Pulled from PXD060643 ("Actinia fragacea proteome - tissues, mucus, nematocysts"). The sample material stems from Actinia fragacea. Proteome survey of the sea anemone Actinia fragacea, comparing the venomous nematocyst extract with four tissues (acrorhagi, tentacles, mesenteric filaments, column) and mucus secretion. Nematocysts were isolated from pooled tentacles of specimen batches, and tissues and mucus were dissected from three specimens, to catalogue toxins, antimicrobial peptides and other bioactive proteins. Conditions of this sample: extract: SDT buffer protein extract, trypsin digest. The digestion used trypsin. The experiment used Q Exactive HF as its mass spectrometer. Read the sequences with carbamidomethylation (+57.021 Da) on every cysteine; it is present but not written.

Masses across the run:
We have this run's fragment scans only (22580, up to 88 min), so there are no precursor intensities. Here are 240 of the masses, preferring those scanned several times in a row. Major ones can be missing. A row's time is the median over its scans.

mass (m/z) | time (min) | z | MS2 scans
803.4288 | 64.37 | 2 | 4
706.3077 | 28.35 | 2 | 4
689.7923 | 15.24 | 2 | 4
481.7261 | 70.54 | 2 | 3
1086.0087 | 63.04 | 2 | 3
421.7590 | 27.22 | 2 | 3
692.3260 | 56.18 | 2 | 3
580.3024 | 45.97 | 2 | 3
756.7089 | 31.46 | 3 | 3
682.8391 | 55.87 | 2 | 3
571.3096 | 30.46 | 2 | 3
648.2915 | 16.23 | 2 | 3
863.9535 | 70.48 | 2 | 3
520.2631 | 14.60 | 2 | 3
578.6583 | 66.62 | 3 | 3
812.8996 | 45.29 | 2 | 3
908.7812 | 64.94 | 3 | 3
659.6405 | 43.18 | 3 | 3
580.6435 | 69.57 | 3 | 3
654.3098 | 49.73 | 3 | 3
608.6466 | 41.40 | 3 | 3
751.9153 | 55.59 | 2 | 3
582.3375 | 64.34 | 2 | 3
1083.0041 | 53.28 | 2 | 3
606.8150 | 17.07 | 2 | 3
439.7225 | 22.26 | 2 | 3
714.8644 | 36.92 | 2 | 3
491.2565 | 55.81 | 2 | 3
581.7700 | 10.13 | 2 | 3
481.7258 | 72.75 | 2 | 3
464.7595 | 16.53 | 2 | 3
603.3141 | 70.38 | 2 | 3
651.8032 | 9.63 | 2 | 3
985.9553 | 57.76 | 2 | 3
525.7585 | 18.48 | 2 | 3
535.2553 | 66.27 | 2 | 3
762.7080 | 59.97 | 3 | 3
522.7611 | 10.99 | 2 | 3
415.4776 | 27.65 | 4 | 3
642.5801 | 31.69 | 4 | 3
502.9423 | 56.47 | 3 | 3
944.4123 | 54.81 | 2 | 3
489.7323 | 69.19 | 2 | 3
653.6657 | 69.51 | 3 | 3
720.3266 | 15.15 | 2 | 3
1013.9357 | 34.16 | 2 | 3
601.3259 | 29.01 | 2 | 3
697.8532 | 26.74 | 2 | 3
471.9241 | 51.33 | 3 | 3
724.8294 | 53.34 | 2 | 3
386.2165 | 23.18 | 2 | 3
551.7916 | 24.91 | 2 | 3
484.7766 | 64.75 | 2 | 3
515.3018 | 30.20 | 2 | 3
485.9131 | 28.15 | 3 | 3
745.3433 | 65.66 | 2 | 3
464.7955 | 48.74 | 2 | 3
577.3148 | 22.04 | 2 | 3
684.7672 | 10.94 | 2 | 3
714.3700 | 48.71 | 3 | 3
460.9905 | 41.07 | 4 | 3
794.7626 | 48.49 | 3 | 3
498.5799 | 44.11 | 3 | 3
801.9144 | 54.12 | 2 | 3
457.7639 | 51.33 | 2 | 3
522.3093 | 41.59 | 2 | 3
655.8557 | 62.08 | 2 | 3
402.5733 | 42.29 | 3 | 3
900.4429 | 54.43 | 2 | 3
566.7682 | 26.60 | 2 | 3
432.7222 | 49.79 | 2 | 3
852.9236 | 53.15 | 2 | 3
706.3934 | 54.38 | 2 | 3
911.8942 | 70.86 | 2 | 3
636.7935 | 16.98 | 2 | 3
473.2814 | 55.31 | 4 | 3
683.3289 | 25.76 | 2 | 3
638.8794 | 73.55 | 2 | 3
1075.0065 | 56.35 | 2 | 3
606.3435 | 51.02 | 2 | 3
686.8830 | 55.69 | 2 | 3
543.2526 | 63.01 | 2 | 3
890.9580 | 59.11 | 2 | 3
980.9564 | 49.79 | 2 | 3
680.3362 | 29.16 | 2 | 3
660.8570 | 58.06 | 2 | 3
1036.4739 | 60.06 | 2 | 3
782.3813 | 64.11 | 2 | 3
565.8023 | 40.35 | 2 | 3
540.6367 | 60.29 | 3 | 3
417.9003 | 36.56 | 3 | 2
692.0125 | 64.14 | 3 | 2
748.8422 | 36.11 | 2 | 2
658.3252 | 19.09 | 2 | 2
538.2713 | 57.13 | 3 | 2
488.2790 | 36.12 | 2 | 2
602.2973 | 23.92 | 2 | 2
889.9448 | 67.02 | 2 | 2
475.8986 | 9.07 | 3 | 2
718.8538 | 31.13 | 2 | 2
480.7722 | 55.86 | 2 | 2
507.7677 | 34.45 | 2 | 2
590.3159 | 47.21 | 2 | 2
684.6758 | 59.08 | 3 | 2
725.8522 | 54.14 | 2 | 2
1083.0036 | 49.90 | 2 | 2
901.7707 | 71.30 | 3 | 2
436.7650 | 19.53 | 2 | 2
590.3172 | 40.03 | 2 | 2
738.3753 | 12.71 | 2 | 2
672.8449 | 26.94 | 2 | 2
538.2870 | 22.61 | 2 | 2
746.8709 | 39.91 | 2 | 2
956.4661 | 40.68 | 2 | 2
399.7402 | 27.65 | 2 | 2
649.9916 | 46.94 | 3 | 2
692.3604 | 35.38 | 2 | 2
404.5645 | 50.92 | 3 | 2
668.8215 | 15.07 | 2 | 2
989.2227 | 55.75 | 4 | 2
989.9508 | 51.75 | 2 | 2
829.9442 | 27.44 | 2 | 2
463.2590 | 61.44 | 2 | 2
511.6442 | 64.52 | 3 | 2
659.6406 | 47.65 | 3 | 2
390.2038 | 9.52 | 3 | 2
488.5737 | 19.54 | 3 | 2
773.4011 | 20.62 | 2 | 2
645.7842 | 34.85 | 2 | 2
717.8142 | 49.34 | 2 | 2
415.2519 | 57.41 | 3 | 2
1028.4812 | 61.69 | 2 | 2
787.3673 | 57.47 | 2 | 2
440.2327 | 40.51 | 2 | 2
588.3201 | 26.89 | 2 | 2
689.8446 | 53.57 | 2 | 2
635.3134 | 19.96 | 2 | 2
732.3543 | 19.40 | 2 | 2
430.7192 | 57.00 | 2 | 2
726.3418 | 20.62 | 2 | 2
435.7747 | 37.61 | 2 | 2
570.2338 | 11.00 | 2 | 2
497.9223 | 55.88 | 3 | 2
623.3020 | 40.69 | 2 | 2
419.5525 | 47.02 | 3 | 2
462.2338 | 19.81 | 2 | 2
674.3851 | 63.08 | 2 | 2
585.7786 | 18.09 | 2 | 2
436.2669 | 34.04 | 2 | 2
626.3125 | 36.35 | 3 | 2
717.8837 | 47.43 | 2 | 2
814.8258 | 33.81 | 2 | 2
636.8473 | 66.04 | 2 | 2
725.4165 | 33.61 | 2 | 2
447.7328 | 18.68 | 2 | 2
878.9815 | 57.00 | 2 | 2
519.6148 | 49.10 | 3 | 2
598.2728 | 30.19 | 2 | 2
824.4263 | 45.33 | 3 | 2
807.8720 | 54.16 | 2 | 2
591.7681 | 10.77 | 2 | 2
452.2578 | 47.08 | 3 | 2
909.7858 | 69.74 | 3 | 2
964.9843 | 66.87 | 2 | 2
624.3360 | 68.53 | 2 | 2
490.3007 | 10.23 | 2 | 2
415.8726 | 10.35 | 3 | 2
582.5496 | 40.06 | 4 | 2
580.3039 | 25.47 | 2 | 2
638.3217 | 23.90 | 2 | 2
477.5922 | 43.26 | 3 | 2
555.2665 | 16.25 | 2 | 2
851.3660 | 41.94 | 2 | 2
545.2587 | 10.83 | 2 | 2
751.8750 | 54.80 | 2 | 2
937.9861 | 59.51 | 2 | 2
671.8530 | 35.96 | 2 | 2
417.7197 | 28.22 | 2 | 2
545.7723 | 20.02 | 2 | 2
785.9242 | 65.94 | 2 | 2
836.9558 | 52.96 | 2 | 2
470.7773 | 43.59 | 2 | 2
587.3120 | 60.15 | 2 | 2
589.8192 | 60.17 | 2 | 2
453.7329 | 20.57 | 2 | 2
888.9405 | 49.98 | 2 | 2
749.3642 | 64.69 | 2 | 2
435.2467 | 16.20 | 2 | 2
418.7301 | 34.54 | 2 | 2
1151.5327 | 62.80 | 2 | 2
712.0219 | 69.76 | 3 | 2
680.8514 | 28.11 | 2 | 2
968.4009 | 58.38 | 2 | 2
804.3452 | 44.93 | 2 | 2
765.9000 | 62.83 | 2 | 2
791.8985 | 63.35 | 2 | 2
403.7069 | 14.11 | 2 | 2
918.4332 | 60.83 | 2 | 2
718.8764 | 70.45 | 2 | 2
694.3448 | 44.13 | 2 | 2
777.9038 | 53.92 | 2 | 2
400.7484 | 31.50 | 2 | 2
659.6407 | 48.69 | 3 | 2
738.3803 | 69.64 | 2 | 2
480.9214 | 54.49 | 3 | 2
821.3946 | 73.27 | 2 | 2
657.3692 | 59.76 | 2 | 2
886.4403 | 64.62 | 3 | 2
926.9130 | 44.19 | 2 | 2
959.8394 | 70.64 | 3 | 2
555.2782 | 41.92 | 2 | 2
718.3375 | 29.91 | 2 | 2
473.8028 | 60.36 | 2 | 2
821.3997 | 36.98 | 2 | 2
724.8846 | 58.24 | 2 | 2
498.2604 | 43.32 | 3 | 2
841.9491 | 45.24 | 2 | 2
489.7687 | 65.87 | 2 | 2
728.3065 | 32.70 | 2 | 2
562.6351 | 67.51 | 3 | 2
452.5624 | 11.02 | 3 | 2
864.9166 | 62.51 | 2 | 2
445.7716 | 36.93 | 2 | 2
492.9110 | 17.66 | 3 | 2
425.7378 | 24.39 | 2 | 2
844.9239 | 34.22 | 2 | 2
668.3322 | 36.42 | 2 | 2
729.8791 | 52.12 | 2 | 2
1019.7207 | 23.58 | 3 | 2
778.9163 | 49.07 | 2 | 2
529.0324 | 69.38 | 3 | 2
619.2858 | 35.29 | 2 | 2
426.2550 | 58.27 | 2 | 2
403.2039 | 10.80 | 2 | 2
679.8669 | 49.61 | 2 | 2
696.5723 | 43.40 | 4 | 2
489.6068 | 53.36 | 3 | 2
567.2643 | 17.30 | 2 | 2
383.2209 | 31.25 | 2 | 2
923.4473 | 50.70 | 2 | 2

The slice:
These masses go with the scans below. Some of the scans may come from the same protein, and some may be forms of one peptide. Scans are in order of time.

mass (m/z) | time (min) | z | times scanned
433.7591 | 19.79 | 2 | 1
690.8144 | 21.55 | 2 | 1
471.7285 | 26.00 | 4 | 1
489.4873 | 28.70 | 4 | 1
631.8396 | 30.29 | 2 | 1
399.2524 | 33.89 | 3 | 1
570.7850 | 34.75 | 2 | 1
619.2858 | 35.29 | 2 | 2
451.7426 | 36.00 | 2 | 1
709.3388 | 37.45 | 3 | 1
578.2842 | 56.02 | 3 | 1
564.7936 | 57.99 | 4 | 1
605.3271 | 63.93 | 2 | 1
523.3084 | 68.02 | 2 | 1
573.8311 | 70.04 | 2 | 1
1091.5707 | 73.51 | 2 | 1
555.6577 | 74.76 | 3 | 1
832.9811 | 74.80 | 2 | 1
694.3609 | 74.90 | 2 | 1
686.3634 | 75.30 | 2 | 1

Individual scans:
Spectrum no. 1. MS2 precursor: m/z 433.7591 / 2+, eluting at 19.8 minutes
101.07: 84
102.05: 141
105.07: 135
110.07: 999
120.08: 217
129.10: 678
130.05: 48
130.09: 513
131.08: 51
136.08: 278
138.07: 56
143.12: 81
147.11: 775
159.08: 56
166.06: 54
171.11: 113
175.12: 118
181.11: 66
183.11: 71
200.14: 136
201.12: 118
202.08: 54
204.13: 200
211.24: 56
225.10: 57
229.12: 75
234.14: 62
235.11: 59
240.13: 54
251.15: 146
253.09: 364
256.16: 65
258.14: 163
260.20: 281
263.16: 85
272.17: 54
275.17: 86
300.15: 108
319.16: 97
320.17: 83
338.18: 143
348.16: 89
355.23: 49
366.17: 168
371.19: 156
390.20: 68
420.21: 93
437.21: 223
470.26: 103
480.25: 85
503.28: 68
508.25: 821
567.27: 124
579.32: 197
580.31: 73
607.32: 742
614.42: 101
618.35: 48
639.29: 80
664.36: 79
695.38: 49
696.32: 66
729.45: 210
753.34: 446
Annotation: 147.11 is y1 +K, 260.20 is y2 +I, 614.42 is y6, 729.45 is y7 +D, 253.09 is b2 +HD, 366.17 is b3 +L, 437.21 is b4 +A, 508.25 is b5 +A, 607.32 is b6 +V, 129.10 is y1-H2O, 130.09 is y1-NH3, 348.16 is b3-H2O, 225.10 is a2, 338.18 is a3, 480.25 is a5, 579.32 is a6, 143.12 is AV-CO internal, 171.11 is AV internal, 201.12 is DL-CO internal, 229.12 is DL internal, 256.16 is LAA internal, 300.15 is DLA internal, 355.23 is LAAV internal, 371.19 is DLAA internal, 110.07 is H immonium
Proposed peptide: HDLAAVIK
Certainty: 0.99
Source protein: non-specific serine/threonine protein kinase (LOC116292725, A0A6P8HHR5, Actinia tenebrosa)

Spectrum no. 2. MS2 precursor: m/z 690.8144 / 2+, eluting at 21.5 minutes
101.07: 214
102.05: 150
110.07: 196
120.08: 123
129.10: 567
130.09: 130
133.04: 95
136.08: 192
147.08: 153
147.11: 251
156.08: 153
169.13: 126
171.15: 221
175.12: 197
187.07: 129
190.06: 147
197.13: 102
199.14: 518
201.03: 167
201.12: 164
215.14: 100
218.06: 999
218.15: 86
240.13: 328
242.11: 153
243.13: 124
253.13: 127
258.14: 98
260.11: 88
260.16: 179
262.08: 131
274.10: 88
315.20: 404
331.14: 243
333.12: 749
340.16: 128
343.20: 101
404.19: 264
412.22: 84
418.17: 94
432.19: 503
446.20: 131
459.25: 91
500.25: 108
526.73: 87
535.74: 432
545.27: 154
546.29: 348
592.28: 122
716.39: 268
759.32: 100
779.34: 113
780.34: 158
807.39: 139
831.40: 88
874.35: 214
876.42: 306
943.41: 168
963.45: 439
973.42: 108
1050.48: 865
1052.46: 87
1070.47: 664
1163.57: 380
Annotation: 147.11 is y1 +K, 218.15 is y2 +A, 315.20 is y3 +P, 459.25 is y5 +GS, 546.29 is y6 +S, 716.39 is y8 +GI, 876.42 is y9 +C, 963.45 is y10 +S, 1050.48 is y11 +S, 1163.57 is y12 +L, 218.06 is b2 +GC, 331.14 is b3 +L, 418.17 is b4 +S, 129.10 is y1-H2O, 130.09 is y1-NH3, 201.12 is y2-NH3, 190.06 is a2, 240.13 is GIS-H2O internal, 242.11 is GSP internal, 258.14 is GIS internal, 133.04 is C(cam) immonium
Proposed peptide: GCLSSCGISGSPAK
Certainty: 0.99
Source protein: Uncharacterized protein C20orf194-like (LOC116304552, A0A6P8IVM1, Actinia tenebrosa)

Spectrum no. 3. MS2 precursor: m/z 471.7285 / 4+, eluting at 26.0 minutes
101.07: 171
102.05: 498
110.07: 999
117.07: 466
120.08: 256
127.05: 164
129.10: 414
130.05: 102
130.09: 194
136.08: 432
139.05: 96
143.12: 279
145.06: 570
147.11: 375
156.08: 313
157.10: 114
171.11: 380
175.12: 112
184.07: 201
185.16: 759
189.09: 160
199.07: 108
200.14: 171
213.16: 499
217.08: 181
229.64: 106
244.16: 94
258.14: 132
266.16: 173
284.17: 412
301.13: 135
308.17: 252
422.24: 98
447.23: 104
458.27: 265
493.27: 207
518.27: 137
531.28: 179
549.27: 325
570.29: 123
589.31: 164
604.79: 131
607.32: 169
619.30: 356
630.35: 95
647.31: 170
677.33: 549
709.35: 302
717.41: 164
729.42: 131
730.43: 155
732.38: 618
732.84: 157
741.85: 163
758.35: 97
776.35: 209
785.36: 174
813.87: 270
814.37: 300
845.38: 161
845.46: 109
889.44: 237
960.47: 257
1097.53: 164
Annotation: 147.11 is y1 +K, 284.17 is y2 +H, 447.23 is y3 +Y, 518.27 is y4 +A, 647.31 is y5 +E, 776.35 is y6 +E, 889.44 is y7 +L, 960.47 is y8 +A, 1097.53 is y9 +H, 549.27 is y9 2+, 677.33 is y12 2+ +GAQ, 741.85 is y13 2+ +E, 785.36 is y14 2+ +S, 813.87 is y15 2+ +G, 171.11 is b2 +IG, 258.14 is b3 +S, 129.10 is y1-H2O, 130.09 is y1-NH3, 266.16 is y2-H2O, 758.35 is y6-H2O, 604.79 is y10-NH3 2+, 732.84 is y13-H2O 2+, 143.12 is a2, 117.07 is GS-CO internal, 127.05 is GS-H2O internal, 145.06 is GS internal, 189.09 is SE-CO internal, 199.07 is SE-H2O internal, 217.08 is SE internal, 301.13 is YH internal, 101.07 is Q immonium, 102.05 is E immonium, 110.07 is H immonium, 136.08 is Y immonium, 814.37 is y15 2+ iso1
Proposed peptide: IGSGSEGAQHALEEAYHK
Certainty: 0.99
Source protein: Proteasome subunit alpha type (LOC116305451, A0A6P8IZM9, Actinia tenebrosa)

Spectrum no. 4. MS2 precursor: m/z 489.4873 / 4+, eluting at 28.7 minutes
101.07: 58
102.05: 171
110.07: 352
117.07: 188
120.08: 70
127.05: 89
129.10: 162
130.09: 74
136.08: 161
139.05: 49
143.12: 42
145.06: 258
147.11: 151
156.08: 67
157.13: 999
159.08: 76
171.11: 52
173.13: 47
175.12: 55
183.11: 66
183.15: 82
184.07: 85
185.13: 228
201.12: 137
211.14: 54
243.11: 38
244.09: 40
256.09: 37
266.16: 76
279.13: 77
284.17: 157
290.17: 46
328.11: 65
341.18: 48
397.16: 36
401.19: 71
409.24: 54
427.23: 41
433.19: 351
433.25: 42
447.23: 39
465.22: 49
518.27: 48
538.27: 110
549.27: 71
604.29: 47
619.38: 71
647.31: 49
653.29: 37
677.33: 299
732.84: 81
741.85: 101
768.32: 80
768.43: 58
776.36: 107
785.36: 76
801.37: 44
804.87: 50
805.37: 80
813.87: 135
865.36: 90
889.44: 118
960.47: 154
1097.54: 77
Compared with scan 3, the neutral mass is about 71.04 Da heavier. The peaks in common include scan 3's y7, y8, y9, y9 2+, y12 2+, y13 2+, y14 2+ and y15 2+.
Annotation: 147.11 is y1 +K, 284.17 is y2 +H, 447.23 is y3 +Y, 518.27 is y4 +A, 647.31 is y5 +E, 776.36 is y6 +E, 889.44 is y7 +L, 960.47 is y8 +A, 1097.54 is y9 +H, 549.27 is y9 2+, 677.33 is y12 2+ +GAQ, 741.85 is y13 2+ +E, 785.36 is y14 2+ +S, 813.87 is y15 2+ +G, 185.13 is b2 +AI, 129.10 is y1-H2O, 130.09 is y1-NH3, 266.16 is y2-H2O, 604.29 is y10-H2O 2+, 732.84 is y13-H2O 2+, 804.87 is y15-H2O 2+, 805.37 is y15-NH3 2+, 157.13 is a2, 117.07 is GS-CO internal, 127.05 is GS-H2O internal, 143.12 is IG-CO internal, 145.06 is GS internal, 171.11 is IG internal, 101.07 is Q immonium, 102.05 is E immonium, 110.07 is H immonium, 136.08 is Y immonium
Proposed peptide: AIGSGSEGAQHALEEAYHK
Certainty: 0.99
Source protein: Proteasome subunit alpha type (LOC116305451, A0A6P8IZM9, Actinia tenebrosa)

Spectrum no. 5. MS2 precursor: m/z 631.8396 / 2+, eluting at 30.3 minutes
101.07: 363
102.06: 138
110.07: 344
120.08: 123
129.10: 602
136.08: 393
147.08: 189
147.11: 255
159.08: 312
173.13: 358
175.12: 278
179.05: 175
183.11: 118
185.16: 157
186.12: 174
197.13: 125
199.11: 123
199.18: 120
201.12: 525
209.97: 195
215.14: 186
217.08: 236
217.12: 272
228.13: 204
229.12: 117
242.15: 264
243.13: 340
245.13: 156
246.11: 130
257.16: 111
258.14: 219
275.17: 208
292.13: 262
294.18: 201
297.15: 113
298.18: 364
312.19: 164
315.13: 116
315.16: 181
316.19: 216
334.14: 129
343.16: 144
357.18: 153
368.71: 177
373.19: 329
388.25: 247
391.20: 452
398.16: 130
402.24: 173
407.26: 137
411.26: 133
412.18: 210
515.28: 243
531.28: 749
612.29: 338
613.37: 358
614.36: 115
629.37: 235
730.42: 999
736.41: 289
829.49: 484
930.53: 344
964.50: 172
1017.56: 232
Annotation: 175.12 is y1 +R, 402.24 is y3 +IN, 629.37 is y5 +NI, 730.42 is y6 +T, 829.49 is y7 +V, 930.53 is y8 +T, 1017.56 is y9 +S, 159.08 is b2 +TG, 246.11 is b3 +S, 315.13 is b4-H2O, 297.15 is VTN-H2O internal, 315.16 is VTN internal
Proposed peptide: TGSSTVTNIINR
Certainty: 0.99
Source protein: Galactosylceramide sulfotransferase-like isoform X1 (LOC116299958, A0A6P8I7J1, Actinia tenebrosa)

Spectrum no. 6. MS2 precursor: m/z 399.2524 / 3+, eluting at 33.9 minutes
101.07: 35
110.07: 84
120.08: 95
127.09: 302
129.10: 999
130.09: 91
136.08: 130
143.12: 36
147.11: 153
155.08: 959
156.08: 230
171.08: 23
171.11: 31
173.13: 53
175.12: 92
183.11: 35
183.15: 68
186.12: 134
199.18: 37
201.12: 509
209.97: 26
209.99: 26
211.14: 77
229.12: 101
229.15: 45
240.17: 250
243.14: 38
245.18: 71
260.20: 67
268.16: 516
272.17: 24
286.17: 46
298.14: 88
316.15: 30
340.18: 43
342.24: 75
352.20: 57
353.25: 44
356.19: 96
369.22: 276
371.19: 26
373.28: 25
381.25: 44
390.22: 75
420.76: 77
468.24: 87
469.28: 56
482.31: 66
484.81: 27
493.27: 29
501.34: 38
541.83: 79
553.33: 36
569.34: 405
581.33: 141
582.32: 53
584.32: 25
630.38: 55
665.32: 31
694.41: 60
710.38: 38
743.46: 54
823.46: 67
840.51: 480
Annotation: 147.11 is y1 +K, 260.20 is y2 +I, 373.28 is y3 +L, 501.34 is y4 +Q, 630.38 is y5 +E, 743.46 is y6 +L, 840.51 is y7 +P, 420.76 is y7 2+, 484.81 is y8 2+ +K, 541.83 is y10 2+ +GG, 171.11 is b2 +LG, 823.46 is b8, 129.10 is y1-H2O, 130.09 is y1-NH3, 143.12 is a2, 101.07 is Q immonium
Proposed peptide: LGGKPLEQLIK
Certainty: 0.99
Source protein: Endothelin-converting enzyme homolog isoform X1 (LOC116305239, A0A6P8IYD3, Actinia tenebrosa)

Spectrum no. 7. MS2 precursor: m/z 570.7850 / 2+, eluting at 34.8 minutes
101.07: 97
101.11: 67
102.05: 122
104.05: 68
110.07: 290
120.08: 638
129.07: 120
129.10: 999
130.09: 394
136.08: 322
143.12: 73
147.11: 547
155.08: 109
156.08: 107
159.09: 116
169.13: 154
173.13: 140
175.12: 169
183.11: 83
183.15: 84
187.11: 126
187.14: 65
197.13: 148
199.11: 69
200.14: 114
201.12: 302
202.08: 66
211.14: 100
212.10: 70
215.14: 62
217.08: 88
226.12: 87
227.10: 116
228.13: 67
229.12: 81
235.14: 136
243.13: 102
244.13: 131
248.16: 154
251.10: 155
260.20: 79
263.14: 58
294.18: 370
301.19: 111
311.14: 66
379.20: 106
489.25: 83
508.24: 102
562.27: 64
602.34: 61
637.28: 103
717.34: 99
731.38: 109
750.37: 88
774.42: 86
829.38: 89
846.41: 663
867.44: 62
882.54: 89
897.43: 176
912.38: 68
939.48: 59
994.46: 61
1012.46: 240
Annotation: 147.11 is y1 +K, 248.16 is y2 +T, 379.20 is y3 +M, 508.24 is y4 +E, 637.28 is y5 +E, 750.37 is y6 +L, 897.43 is y7 +F, 1012.46 is y8 +D, 244.13 is b2 +KD, 129.10 is y1-H2O, 130.09 is y1-NH3, 226.12 is b2-H2O, 227.10 is b2-NH3, 101.11 is a1, 562.27 is precursor-NH3 2+, 102.05 is E immonium, 104.05 is M immonium, 120.08 is F immonium
Proposed peptide: KDFLEEMTK
Certainty: 0.99
Source protein: TOM1-like protein 2 isoform X1 (LOC116306054, A0A6P8IXP1, Actinia tenebrosa)

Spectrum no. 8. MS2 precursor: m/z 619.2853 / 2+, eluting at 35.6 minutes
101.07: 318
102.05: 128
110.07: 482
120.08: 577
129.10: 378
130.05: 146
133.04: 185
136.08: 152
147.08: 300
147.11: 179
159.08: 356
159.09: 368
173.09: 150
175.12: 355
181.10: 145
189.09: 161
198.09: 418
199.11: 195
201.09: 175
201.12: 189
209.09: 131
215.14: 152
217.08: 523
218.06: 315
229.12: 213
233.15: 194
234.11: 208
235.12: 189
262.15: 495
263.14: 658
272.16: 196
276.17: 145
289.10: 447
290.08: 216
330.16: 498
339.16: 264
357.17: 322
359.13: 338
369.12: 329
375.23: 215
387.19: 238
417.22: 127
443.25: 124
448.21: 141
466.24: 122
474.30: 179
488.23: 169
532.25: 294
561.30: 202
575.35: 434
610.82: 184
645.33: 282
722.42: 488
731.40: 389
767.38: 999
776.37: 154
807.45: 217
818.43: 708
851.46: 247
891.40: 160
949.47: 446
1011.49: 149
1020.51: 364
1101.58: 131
Annotation: 175.12 is y1 +R, 262.15 is y2 +S, 448.21 is y4 +AD, 561.30 is y5 +I, 731.40 is y7 +GL, 818.43 is y8 +S, 949.47 is y9 +M, 1020.51 is y10 +A, 218.06 is b2 +GC, 289.10 is b3 +A, 466.24 is y9-H2O 2+, 387.19 is IADS internal, 133.04 is C(cam) immonium
Proposed peptide: GCAMSGLIADSR
Certainty: 0.99
Source protein: Proteasome subunit alpha type (LOC116305451, A0A6P8IZM9, Actinia tenebrosa)

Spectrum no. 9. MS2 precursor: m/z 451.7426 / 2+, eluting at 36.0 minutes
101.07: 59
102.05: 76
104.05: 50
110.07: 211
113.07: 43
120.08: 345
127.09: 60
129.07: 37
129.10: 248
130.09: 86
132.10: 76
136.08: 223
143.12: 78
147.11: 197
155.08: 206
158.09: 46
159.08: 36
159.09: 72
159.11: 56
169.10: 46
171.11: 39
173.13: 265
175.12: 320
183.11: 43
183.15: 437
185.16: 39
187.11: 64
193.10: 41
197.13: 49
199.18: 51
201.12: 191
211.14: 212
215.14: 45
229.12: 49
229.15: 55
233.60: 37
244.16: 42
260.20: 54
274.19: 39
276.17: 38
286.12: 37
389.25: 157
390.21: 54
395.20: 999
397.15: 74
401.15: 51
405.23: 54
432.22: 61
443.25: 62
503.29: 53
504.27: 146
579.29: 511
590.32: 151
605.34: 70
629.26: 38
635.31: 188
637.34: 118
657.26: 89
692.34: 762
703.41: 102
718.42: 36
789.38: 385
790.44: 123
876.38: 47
Annotation: 175.12 is y1 +R, 276.17 is y2 +T, 389.25 is y3 +L, 504.27 is y4 +D, 635.31 is y5 +M, 692.34 is y6 +G, 789.38 is y7 +P, 395.20 is y7 2+, 211.14 is b2 +IP, 158.09 is y1-NH3, 183.15 is a2, 127.09 is PG-CO internal, 155.08 is PG internal, 197.13 is LT-H2O internal, 201.12 is DL-CO internal, 215.14 is LT internal, 229.12 is DL internal, 286.12 is PGM internal, 401.15 is PGMD internal, 104.05 is M immonium
Proposed peptide: IPGMDLTR
Certainty: 0.99
Source protein: Uncharacterized protein LOC116306320 (LOC116306320, A0A6P8IYH0, Actinia tenebrosa)

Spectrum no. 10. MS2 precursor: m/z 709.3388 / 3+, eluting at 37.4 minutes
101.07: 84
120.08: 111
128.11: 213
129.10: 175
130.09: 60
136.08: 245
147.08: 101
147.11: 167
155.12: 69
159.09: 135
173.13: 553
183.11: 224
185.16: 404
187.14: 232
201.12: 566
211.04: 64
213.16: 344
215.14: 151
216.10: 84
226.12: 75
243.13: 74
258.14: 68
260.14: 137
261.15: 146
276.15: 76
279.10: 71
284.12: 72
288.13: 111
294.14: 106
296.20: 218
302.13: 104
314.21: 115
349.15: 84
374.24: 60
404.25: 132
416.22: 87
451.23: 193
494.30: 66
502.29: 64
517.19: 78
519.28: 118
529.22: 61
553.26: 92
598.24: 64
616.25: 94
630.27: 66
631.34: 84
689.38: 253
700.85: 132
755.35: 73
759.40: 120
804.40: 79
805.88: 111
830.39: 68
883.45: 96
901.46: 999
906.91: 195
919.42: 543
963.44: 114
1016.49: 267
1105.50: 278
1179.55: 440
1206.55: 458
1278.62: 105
Annotation: none made
Proposed peptide: not identified

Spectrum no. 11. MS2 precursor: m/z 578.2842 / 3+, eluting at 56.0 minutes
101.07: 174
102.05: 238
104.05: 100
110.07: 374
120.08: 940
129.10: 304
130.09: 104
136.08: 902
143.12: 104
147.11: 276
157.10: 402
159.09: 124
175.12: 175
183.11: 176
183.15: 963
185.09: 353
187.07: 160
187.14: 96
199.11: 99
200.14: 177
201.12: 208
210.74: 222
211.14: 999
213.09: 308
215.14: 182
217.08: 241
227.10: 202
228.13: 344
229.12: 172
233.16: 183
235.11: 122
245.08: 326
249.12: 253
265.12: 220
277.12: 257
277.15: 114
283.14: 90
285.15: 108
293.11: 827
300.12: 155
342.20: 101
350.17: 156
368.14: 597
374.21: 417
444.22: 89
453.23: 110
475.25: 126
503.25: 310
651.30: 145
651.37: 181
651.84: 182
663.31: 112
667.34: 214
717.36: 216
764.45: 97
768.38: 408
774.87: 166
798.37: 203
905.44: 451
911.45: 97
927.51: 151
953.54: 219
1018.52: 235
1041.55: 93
Annotation: 175.12 is y1 +R, 667.34 is y5, 768.38 is y6 +T, 905.44 is y7 +H, 453.23 is y7 2+, 1018.52 is y8 +L, 651.84 is y11 2+ +GNI, 717.36 is y12 2+ +M, 774.87 is y13 2+ +D, 185.09 is b2 +SP, 300.12 is b3 +D, 444.22 is y7-H2O 2+, 157.10 is a2, 285.15 is GNI internal, 102.05 is E immonium, 104.05 is M immonium, 110.07 is H immonium, 136.08 is Y immonium
Proposed peptide: SPDMGNILHTYESLR
Certainty: 0.99
Source protein: TOM1-like protein 2 isoform X1 (LOC116306054, A0A6P8IXP1, Actinia tenebrosa)

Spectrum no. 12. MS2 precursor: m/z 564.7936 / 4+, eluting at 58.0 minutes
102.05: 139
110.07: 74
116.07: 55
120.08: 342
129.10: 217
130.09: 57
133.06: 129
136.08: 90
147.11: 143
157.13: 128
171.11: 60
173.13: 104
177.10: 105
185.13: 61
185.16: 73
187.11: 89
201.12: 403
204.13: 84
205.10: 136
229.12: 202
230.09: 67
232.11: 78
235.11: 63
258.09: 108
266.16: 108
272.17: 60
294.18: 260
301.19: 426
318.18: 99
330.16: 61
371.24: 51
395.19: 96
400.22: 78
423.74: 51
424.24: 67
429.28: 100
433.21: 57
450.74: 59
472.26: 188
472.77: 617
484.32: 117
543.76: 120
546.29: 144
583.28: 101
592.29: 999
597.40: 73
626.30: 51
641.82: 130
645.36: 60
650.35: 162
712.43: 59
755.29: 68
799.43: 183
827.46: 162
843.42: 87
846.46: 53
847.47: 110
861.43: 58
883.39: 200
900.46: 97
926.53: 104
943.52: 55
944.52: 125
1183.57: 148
Annotation: 147.11 is y1 +K, 204.13 is y2 +G, 301.19 is y3 +P, 429.28 is y4 +K, 543.76 is y9 2+, 1183.57 is y10 +P, 592.29 is y10 2+, 395.19 is y10 3+, 641.82 is y11 2+ +V, 171.11 is b2 +LG, 318.18 is b3 +F, 546.29 is b5 +LD, 645.36 is b6 +V, 861.43 is b8 +ES, 129.10 is y1-H2O, 130.09 is y1-NH3, 187.11 is y2-NH3, 583.28 is y10-H2O 2+, 843.42 is b8-H2O, 330.16 is ESI internal, 433.21 is GFLD internal, 755.29 is PCCSIH internal, 102.05 is E immonium, 110.07 is H immonium, 120.08 is F immonium
Proposed peptide: LGFLDVESIVPCCSIHKPGK
Certainty: 0.99
Source protein: Deleted in malignant brain tumors 1 protein-like isoform X1 (LOC116287703, A0A6P8H1H4, Actinia tenebrosa)

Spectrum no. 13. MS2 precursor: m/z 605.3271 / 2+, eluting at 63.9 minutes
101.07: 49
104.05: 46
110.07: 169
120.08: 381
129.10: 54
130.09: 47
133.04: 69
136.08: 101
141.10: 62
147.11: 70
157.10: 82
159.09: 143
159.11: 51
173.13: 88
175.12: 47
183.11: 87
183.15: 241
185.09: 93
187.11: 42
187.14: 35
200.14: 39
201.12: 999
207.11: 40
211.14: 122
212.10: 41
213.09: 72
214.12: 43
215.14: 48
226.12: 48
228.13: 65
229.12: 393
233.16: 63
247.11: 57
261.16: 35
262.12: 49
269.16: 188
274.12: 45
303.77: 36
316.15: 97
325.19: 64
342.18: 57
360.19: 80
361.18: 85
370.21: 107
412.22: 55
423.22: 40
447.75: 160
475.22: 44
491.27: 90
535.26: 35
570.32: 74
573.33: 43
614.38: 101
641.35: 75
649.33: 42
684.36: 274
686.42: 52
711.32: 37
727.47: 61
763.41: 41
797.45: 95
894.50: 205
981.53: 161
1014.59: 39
Annotation: 269.16 is y2 +HL, 370.21 is y3 +T, 570.32 is y5 +SL, 684.36 is y6 +N, 797.45 is y7 +I, 894.50 is y8 +P, 447.75 is y8 2+, 981.53 is y9 +S, 491.27 is y9 2+, 229.12 is b2 +DI, 316.15 is b3 +S, 201.12 is a2, 157.10 is SP-CO internal, 183.15 is PI-CO internal, 185.09 is SP internal, 187.14 is LT-CO internal, 200.14 is IN-CO internal, 211.14 is PI internal, 215.14 is LT internal, 228.13 is IN internal, 325.19 is PIN internal, 412.22 is SPIN internal, 110.07 is H immonium
Proposed peptide: DISPINSLTHL
Certainty: 0.99
Source protein: Leucine-rich repeat-containing protein 23-like (LOC116302645, A0A6P8IM28, Actinia tenebrosa)

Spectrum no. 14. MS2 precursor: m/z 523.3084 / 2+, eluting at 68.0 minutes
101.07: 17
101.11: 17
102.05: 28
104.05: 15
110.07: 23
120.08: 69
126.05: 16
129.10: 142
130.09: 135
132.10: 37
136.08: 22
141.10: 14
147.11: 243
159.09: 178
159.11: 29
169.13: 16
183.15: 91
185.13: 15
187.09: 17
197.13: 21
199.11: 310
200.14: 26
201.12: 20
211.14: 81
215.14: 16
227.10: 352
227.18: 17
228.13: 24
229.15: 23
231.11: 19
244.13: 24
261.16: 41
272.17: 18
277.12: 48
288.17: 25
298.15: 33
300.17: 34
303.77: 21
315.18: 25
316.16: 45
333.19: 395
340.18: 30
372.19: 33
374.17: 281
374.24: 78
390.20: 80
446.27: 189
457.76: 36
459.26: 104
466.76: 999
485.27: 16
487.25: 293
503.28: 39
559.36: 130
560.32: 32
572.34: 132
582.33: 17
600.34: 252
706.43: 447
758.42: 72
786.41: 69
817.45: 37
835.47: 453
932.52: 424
Annotation: 147.11 is y1 +K, 333.19 is y2 +W, 446.27 is y3 +L, 559.36 is y4 +L, 706.43 is y5 +F, 835.47 is y6 +E, 932.52 is y7 +P, 466.76 is y7 2+, 211.14 is b2 +IP, 340.18 is b3 +E, 487.25 is b4 +F, 600.34 is b5 +L, 129.10 is y1-H2O, 130.09 is y1-NH3, 315.18 is y2-H2O, 316.16 is y2-NH3, 817.45 is y6-H2O, 457.76 is y7-H2O 2+, 582.33 is b5-H2O, 183.15 is a2, 459.26 is a4, 572.34 is a5, 199.11 is PE-CO internal, 227.10 is PE internal, 227.18 is LL internal, 261.16 is FL internal, 272.17 is LW-CO internal, 277.12 is EF internal, 300.17 is LW internal, 372.19 is EFL-H2O internal, 374.17 is PEF internal, 374.24 is FLL internal, 390.20 is EFL internal, 503.28 is EFLL internal, 560.32 is FLLW internal, 786.41 is PEFLLW internal, 101.11 is K immonium, 102.05 is E immonium, 120.08 is F immonium, 159.09 is W immonium
Proposed peptide: IPEFLLWK
Certainty: 0.99
Source protein: non-specific serine/threonine protein kinase (LOC116292725, A0A6P8HHR5, Actinia tenebrosa)

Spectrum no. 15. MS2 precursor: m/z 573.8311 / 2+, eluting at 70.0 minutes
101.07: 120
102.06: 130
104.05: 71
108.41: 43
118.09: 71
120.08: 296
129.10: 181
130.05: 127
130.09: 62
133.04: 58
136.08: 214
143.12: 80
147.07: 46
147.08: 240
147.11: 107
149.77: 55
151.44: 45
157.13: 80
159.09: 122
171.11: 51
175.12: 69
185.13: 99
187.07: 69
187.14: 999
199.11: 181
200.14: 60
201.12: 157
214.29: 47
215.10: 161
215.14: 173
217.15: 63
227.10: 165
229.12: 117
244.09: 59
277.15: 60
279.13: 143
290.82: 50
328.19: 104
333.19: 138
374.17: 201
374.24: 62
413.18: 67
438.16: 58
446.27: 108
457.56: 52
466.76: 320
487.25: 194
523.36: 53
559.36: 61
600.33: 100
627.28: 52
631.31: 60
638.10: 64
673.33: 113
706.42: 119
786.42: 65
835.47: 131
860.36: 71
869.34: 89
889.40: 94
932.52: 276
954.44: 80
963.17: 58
Relative to scan 14, this peptide measures about 101.05 Da heavier. Shared peaks include that scan's y1, y2, y3, y4, y5, y6, y7 and y7 2+.
Annotation: 147.11 is y1 +K, 333.19 is y2 +W, 446.27 is y3 +L, 559.36 is y4 +L, 706.42 is y5 +F, 835.47 is y6 +E, 932.52 is y7 +P, 466.76 is y7 2+, 215.14 is b2 +TI, 129.10 is y1-H2O, 130.09 is y1-NH3, 187.14 is a2, 374.17 is PEF internal, 374.24 is FLL internal, 487.25 is IPEF internal, 600.33 is PEFLL internal, 786.42 is PEFLLW internal, 102.06 is E immonium, 120.08 is F immonium, 159.09 is W immonium
Proposed peptide: TIPEFLLWK
Certainty: 0.99
Source protein: non-specific serine/threonine protein kinase (LOC116292725, A0A6P8HHR5, Actinia tenebrosa)

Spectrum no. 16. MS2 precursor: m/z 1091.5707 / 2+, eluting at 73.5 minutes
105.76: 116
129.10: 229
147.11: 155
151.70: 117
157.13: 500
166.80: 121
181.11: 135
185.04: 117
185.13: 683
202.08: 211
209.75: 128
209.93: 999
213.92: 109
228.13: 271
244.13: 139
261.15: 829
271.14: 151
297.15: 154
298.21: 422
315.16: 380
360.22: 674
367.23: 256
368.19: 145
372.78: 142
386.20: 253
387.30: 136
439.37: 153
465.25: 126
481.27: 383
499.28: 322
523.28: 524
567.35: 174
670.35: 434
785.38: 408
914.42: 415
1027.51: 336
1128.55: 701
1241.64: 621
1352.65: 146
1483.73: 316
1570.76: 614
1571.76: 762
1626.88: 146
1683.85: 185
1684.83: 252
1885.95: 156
Annotation: 147.11 is y1 +K, 261.15 is y2 +N, 360.22 is y3 +V, 523.28 is y4 +Y, 670.35 is y5 +F, 785.38 is y6 +D, 914.42 is y7 +E, 1027.51 is y8 +L, 1128.55 is y9 +T, 1241.64 is y10 +L, 1483.73 is y12 +NQ, 1570.76 is y13 +S, 1683.85 is y14 +L, 185.13 is b2 +AI, 298.21 is b3 +I, 499.28 is b5 +NS, 129.10 is y1-H2O, 244.13 is y2-NH3, 1352.65 is y11-NH3, 481.27 is b5-H2O, 157.13 is a2, 202.08 is NS internal, 228.13 is IN internal, 297.15 is INS-H2O internal, 315.16 is INS internal, 1571.76 is y13 iso1
Proposed peptide: AIINSLSNQLTLEDFYVNK
Certainty: 0.99
Source protein: non-specific serine/threonine protein kinase (LOC116292725, A0A6P8HHR5, Actinia tenebrosa)

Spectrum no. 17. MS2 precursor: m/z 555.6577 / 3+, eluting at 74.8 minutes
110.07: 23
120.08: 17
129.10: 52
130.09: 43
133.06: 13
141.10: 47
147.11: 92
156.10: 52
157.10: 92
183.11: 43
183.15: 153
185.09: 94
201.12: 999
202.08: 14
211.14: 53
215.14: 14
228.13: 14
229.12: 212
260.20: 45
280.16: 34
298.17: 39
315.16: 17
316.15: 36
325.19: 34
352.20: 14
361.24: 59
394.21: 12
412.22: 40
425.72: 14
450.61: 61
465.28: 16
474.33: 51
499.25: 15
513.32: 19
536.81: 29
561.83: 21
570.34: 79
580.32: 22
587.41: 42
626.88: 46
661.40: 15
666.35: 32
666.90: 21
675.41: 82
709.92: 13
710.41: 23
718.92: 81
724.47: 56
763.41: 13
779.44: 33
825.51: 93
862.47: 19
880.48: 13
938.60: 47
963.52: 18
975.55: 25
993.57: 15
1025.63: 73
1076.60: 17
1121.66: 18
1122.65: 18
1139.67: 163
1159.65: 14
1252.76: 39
Against scan 13, this peptide measures about 455.31 Da heavier. Shared peaks include that scan's b2 and b3. Shifted by that mass: that scan's y2 to 724.47 (y6 here), y3 to 825.51 (y7 here), y5 to 1025.63 (y9 here), y6 to 1139.67 (y10 here), y7 to 1252.76 (y11 here).
Annotation: 147.11 is y1 +K, 260.20 is y2 +L, 361.24 is y3 +T, 474.33 is y4 +L, 587.41 is y5 +L, 724.47 is y6 +H, 825.51 is y7 +T, 938.60 is y8 +L, 1025.63 is y9 +S, 513.32 is y9 2+, 1139.67 is y10 +N, 570.34 is y10 2+, 1252.76 is y11 +I, 626.88 is y11 2+, 675.41 is y12 2+ +P, 450.61 is y12 3+, 718.92 is y13 2+ +S, 229.12 is b2 +DI, 316.15 is b3 +S, 129.10 is y1-H2O, 130.09 is y1-NH3, 1121.66 is y10-H2O, 1122.65 is y10-NH3, 561.83 is y10-NH3 2+, 666.90 is y12-NH3 2+, 709.92 is y13-H2O 2+, 710.41 is y13-NH3 2+, 201.12 is a2, 157.10 is SP-CO internal, 183.15 is PI-CO internal, 185.09 is SP internal, 202.08 is NS internal, 211.14 is PI internal, 215.14 is LT internal, 228.13 is IN internal, 280.16 is ISP-H2O internal, 298.17 is ISP internal, 315.16 is INS internal, 325.19 is PIN internal, 352.20 is LTH internal, 412.22 is SPIN internal, 465.28 is LTHL internal, 110.07 is H immonium
Proposed peptide: DISPINSLTHLLTLK
Certainty: 0.99
Source protein: Leucine-rich repeat-containing protein 23-like (LOC116302645, A0A6P8IM28, Actinia tenebrosa)

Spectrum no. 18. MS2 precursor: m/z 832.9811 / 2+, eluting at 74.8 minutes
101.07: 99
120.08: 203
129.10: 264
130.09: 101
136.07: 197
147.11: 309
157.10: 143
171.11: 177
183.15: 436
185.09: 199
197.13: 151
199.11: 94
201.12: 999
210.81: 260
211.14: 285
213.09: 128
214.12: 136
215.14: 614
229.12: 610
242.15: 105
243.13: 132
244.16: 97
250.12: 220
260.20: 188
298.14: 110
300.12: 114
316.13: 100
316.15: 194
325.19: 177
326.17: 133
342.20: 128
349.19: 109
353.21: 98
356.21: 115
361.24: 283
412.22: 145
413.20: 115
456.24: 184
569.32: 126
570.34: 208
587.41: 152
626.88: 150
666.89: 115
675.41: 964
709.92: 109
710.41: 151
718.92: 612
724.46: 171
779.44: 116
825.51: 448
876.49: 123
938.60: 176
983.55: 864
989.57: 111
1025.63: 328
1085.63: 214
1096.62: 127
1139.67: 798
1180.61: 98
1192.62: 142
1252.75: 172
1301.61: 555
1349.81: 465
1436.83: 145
The same neutral mass as scan 17, at another charge and at about the same time. Recurring here: that scan's y8, y9, y10, y10 2+, y11, y11 2+, y12 2+ and y13 2+.
Annotation: 147.11 is y1 +K, 260.20 is y2 +L, 361.24 is y3 +T, 587.41 is y5 +LL, 724.46 is y6 +H, 825.51 is y7 +T, 938.60 is y8 +L, 1025.63 is y9 +S, 1139.67 is y10 +N, 570.34 is y10 2+, 1252.75 is y11 +I, 626.88 is y11 2+, 1349.81 is y12 +P, 675.41 is y12 2+, 1436.83 is y13 +S, 718.92 is y13 2+, 229.12 is b2 +DI, 316.15 is b3 +S, 413.20 is b4 +P, 129.10 is y1-H2O, 130.09 is y1-NH3, 666.89 is y12-NH3 2+, 709.92 is y13-H2O 2+, 710.41 is y13-NH3 2+, 298.14 is b3-H2O, 201.12 is a2, 157.10 is SP-CO internal, 183.15 is PI-CO internal, 185.09 is SP internal, 197.13 is LT-H2O internal, 211.14 is PI internal, 215.14 is LT internal, 325.19 is PIN internal, 412.22 is SPIN internal
Proposed peptide: DISPINSLTHLLTLK
Certainty: 0.99
Source protein: Leucine-rich repeat-containing protein 23-like (LOC116302645, A0A6P8IM28, Actinia tenebrosa)

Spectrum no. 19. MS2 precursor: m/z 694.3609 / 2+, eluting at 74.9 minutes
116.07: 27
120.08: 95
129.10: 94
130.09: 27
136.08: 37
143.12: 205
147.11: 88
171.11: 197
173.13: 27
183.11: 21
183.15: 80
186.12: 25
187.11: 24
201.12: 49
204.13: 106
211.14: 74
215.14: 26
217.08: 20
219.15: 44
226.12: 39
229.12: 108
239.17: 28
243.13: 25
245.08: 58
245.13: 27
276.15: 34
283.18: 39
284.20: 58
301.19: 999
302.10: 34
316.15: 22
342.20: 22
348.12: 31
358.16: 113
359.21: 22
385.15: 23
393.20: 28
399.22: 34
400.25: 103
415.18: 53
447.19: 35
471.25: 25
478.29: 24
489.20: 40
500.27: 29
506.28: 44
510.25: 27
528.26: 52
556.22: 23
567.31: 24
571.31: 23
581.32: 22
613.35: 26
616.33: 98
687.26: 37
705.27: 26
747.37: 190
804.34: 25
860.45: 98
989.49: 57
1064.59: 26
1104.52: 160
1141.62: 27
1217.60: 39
Annotation: 147.11 is y1 +K, 204.13 is y2 +G, 301.19 is y3 +P, 747.37 is y7, 860.45 is y8 +L, 989.49 is y9 +E, 1104.52 is y10 +D, 1217.60 is y11 +L, 171.11 is b2 +GL, 284.20 is b3 +L, 399.22 is b4 +D, 528.26 is b5 +E, 129.10 is y1-H2O, 130.09 is y1-NH3, 186.12 is y2-H2O, 187.11 is y2-NH3, 283.18 is y3-H2O, 510.25 is b5-H2O, 143.12 is a2, 500.27 is a5, 183.15 is IP-CO internal, 201.12 is LD-CO internal, 211.14 is IP internal, 215.14 is EL-CO internal, 217.08 is DE-CO internal, 229.12 is LD internal, 243.13 is EL internal, 245.08 is DE internal, 342.20 is LLD internal, 358.16 is LDE internal, 447.19 is ELM[Oxidation]G internal, 471.25 is LLDE internal
Proposed peptide: GLLDELM[Oxidation]GEIPGK
Certainty: 0.95
Source protein: Uncharacterized protein LOC116306320 (LOC116306320, A0A6P8IYH0, Actinia tenebrosa)

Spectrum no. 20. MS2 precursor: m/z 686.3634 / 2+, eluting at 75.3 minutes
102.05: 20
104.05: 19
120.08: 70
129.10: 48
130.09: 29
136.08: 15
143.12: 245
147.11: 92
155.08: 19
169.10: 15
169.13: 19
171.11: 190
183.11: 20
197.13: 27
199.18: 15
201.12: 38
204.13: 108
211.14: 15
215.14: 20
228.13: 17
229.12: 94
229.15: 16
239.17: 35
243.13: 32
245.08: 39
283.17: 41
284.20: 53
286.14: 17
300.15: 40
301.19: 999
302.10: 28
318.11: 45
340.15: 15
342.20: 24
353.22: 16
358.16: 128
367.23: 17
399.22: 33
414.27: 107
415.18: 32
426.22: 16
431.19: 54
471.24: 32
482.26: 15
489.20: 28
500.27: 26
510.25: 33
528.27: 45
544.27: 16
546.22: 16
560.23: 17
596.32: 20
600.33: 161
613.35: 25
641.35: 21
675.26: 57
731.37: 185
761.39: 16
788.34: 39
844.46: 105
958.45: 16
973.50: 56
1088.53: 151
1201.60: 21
Relative to scan 19, this peptide measures about 16.00 Da lighter. The peaks in common include scan 19's b2, b3, b4, b5, y1, y2 and y3. Shifted by that mass: that scan's y7 to 731.37, y8 to 844.46, y9 to 973.50, y10 to 1088.53, y11 to 1201.60.
Annotation: 147.11 is y1 +K, 204.13 is y2 +G, 301.19 is y3 +P, 414.27 is y4 +I, 600.33 is y6 +GE, 731.37 is y7 +M, 844.46 is y8 +L, 973.50 is y9 +E, 1088.53 is y10 +D, 1201.60 is y11 +L, 171.11 is b2 +GL, 284.20 is b3 +L, 399.22 is b4 +D, 528.27 is b5 +E, 641.35 is b6 +L, 958.45 is b9 +MGE, 129.10 is y1-H2O, 130.09 is y1-NH3, 283.17 is y3-H2O, 510.25 is b5-H2O, 143.12 is a2, 500.27 is a5, 613.35 is a6, 155.08 is PG internal, 201.12 is LD-CO internal, 211.14 is IP internal, 215.14 is EL-CO internal, 229.12 is LD internal, 243.13 is EL internal, 245.08 is DE internal, 300.15 is GEI internal, 318.11 is MGE internal, 340.15 is LDE-H2O internal, 342.20 is LLD internal, 358.16 is LDE internal, 431.19 is ELMG internal, 471.24 is LLDE internal, 489.20 is DELM internal, 102.05 is E immonium, 104.05 is M immonium
Proposed peptide: GLLDELMGEIPGK
Certainty: 0.99
Source protein: Uncharacterized protein LOC116306320 (LOC116306320, A0A6P8IYH0, Actinia tenebrosa)

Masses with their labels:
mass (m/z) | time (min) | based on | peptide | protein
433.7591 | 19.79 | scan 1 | HDLAAVIK | non-specific serine/threonine protein kinase (A0A6P8HHR5)
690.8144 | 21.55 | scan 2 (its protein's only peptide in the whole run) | GCLSSCGISGSPAK | Uncharacterized protein C20orf194-like (A0A6P8IVM1) (rests on one peptide)
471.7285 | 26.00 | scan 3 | IGSGSEGAQHALEEAYHK | Proteasome subunit alpha type (A0A6P8IZM9)
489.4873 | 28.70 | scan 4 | AIGSGSEGAQHALEEAYHK | Proteasome subunit alpha type (A0A6P8IZM9)
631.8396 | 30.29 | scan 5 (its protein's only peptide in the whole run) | TGSSTVTNIINR | Galactosylceramide sulfotransferase-like isoform X1 (A0A6P8I7J1) (rests on one peptide)
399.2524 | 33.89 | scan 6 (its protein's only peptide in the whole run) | LGGKPLEQLIK | Endothelin-converting enzyme homolog isoform X1 (A0A6P8IYD3) (rests on one peptide)
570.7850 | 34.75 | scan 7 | KDFLEEMTK | TOM1-like protein 2 isoform X1 (A0A6P8IXP1)
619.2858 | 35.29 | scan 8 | GCAMSGLIADSR | Proteasome subunit alpha type (A0A6P8IZM9)
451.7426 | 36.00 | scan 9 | IPGMDLTR | Uncharacterized protein LOC116306320 (A0A6P8IYH0)
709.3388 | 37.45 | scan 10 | unlabelled | -
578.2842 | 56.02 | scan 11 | SPDMGNILHTYESLR | TOM1-like protein 2 isoform X1 (A0A6P8IXP1)
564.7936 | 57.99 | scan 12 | LGFLDVESIVPCCSIHKPGK | Deleted in malignant brain tumors 1 protein-like isoform X1 (A0A6P8H1H4)
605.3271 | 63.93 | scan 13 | DISPINSLTHL | Leucine-rich repeat-containing protein 23-like (A0A6P8IM28)
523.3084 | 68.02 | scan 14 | IPEFLLWK | non-specific serine/threonine protein kinase (A0A6P8HHR5)
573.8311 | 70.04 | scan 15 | TIPEFLLWK | non-specific serine/threonine protein kinase (A0A6P8HHR5)
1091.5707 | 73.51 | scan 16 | AIINSLSNQLTLEDFYVNK | non-specific serine/threonine protein kinase (A0A6P8HHR5)
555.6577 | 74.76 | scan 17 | DISPINSLTHLLTLK | Leucine-rich repeat-containing protein 23-like (A0A6P8IM28)
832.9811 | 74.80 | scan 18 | DISPINSLTHLLTLK | Leucine-rich repeat-containing protein 23-like (A0A6P8IM28)
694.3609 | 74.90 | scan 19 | GLLDELM[Oxidation]GEIPGK | Uncharacterized protein LOC116306320 (A0A6P8IYH0)
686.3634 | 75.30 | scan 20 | GLLDELMGEIPGK | Uncharacterized protein LOC116306320 (A0A6P8IYH0)

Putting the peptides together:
- Scans 1, 14, 15 and 16: 4 peptides of non-specific serine/threonine protein kinase (LOC116292725, A0A6P8HHR5, Actinia tenebrosa). These scans cover residues 69-87, 180-188 and 191-198 of its 315 residues.
- Scans 3, 4 and 8: 3 peptides of Proteasome subunit alpha type (LOC116305451, A0A6P8IZM9, Actinia tenebrosa). These scans cover residues 75-86 and 169-187 of its 242 residues.
- Scans 7 and 11: 2 peptides of TOM1-like protein 2 isoform X1 (LOC116306054, A0A6P8IXP1, Actinia tenebrosa). These scans cover residues 93-101 and 131-145 of its 553 residues.
- Scans 9, 19 and 20: 2 peptides of Uncharacterized protein LOC116306320 (LOC116306320, A0A6P8IYH0, Actinia tenebrosa). These scans cover residues 349-361 and 430-437 of its 715 residues.
- Scans 13, 17 and 18: 2 peptides of Leucine-rich repeat-containing protein 23-like (LOC116302645, A0A6P8IM28, Actinia tenebrosa). These scans cover residues 91-105 of its 328 residues.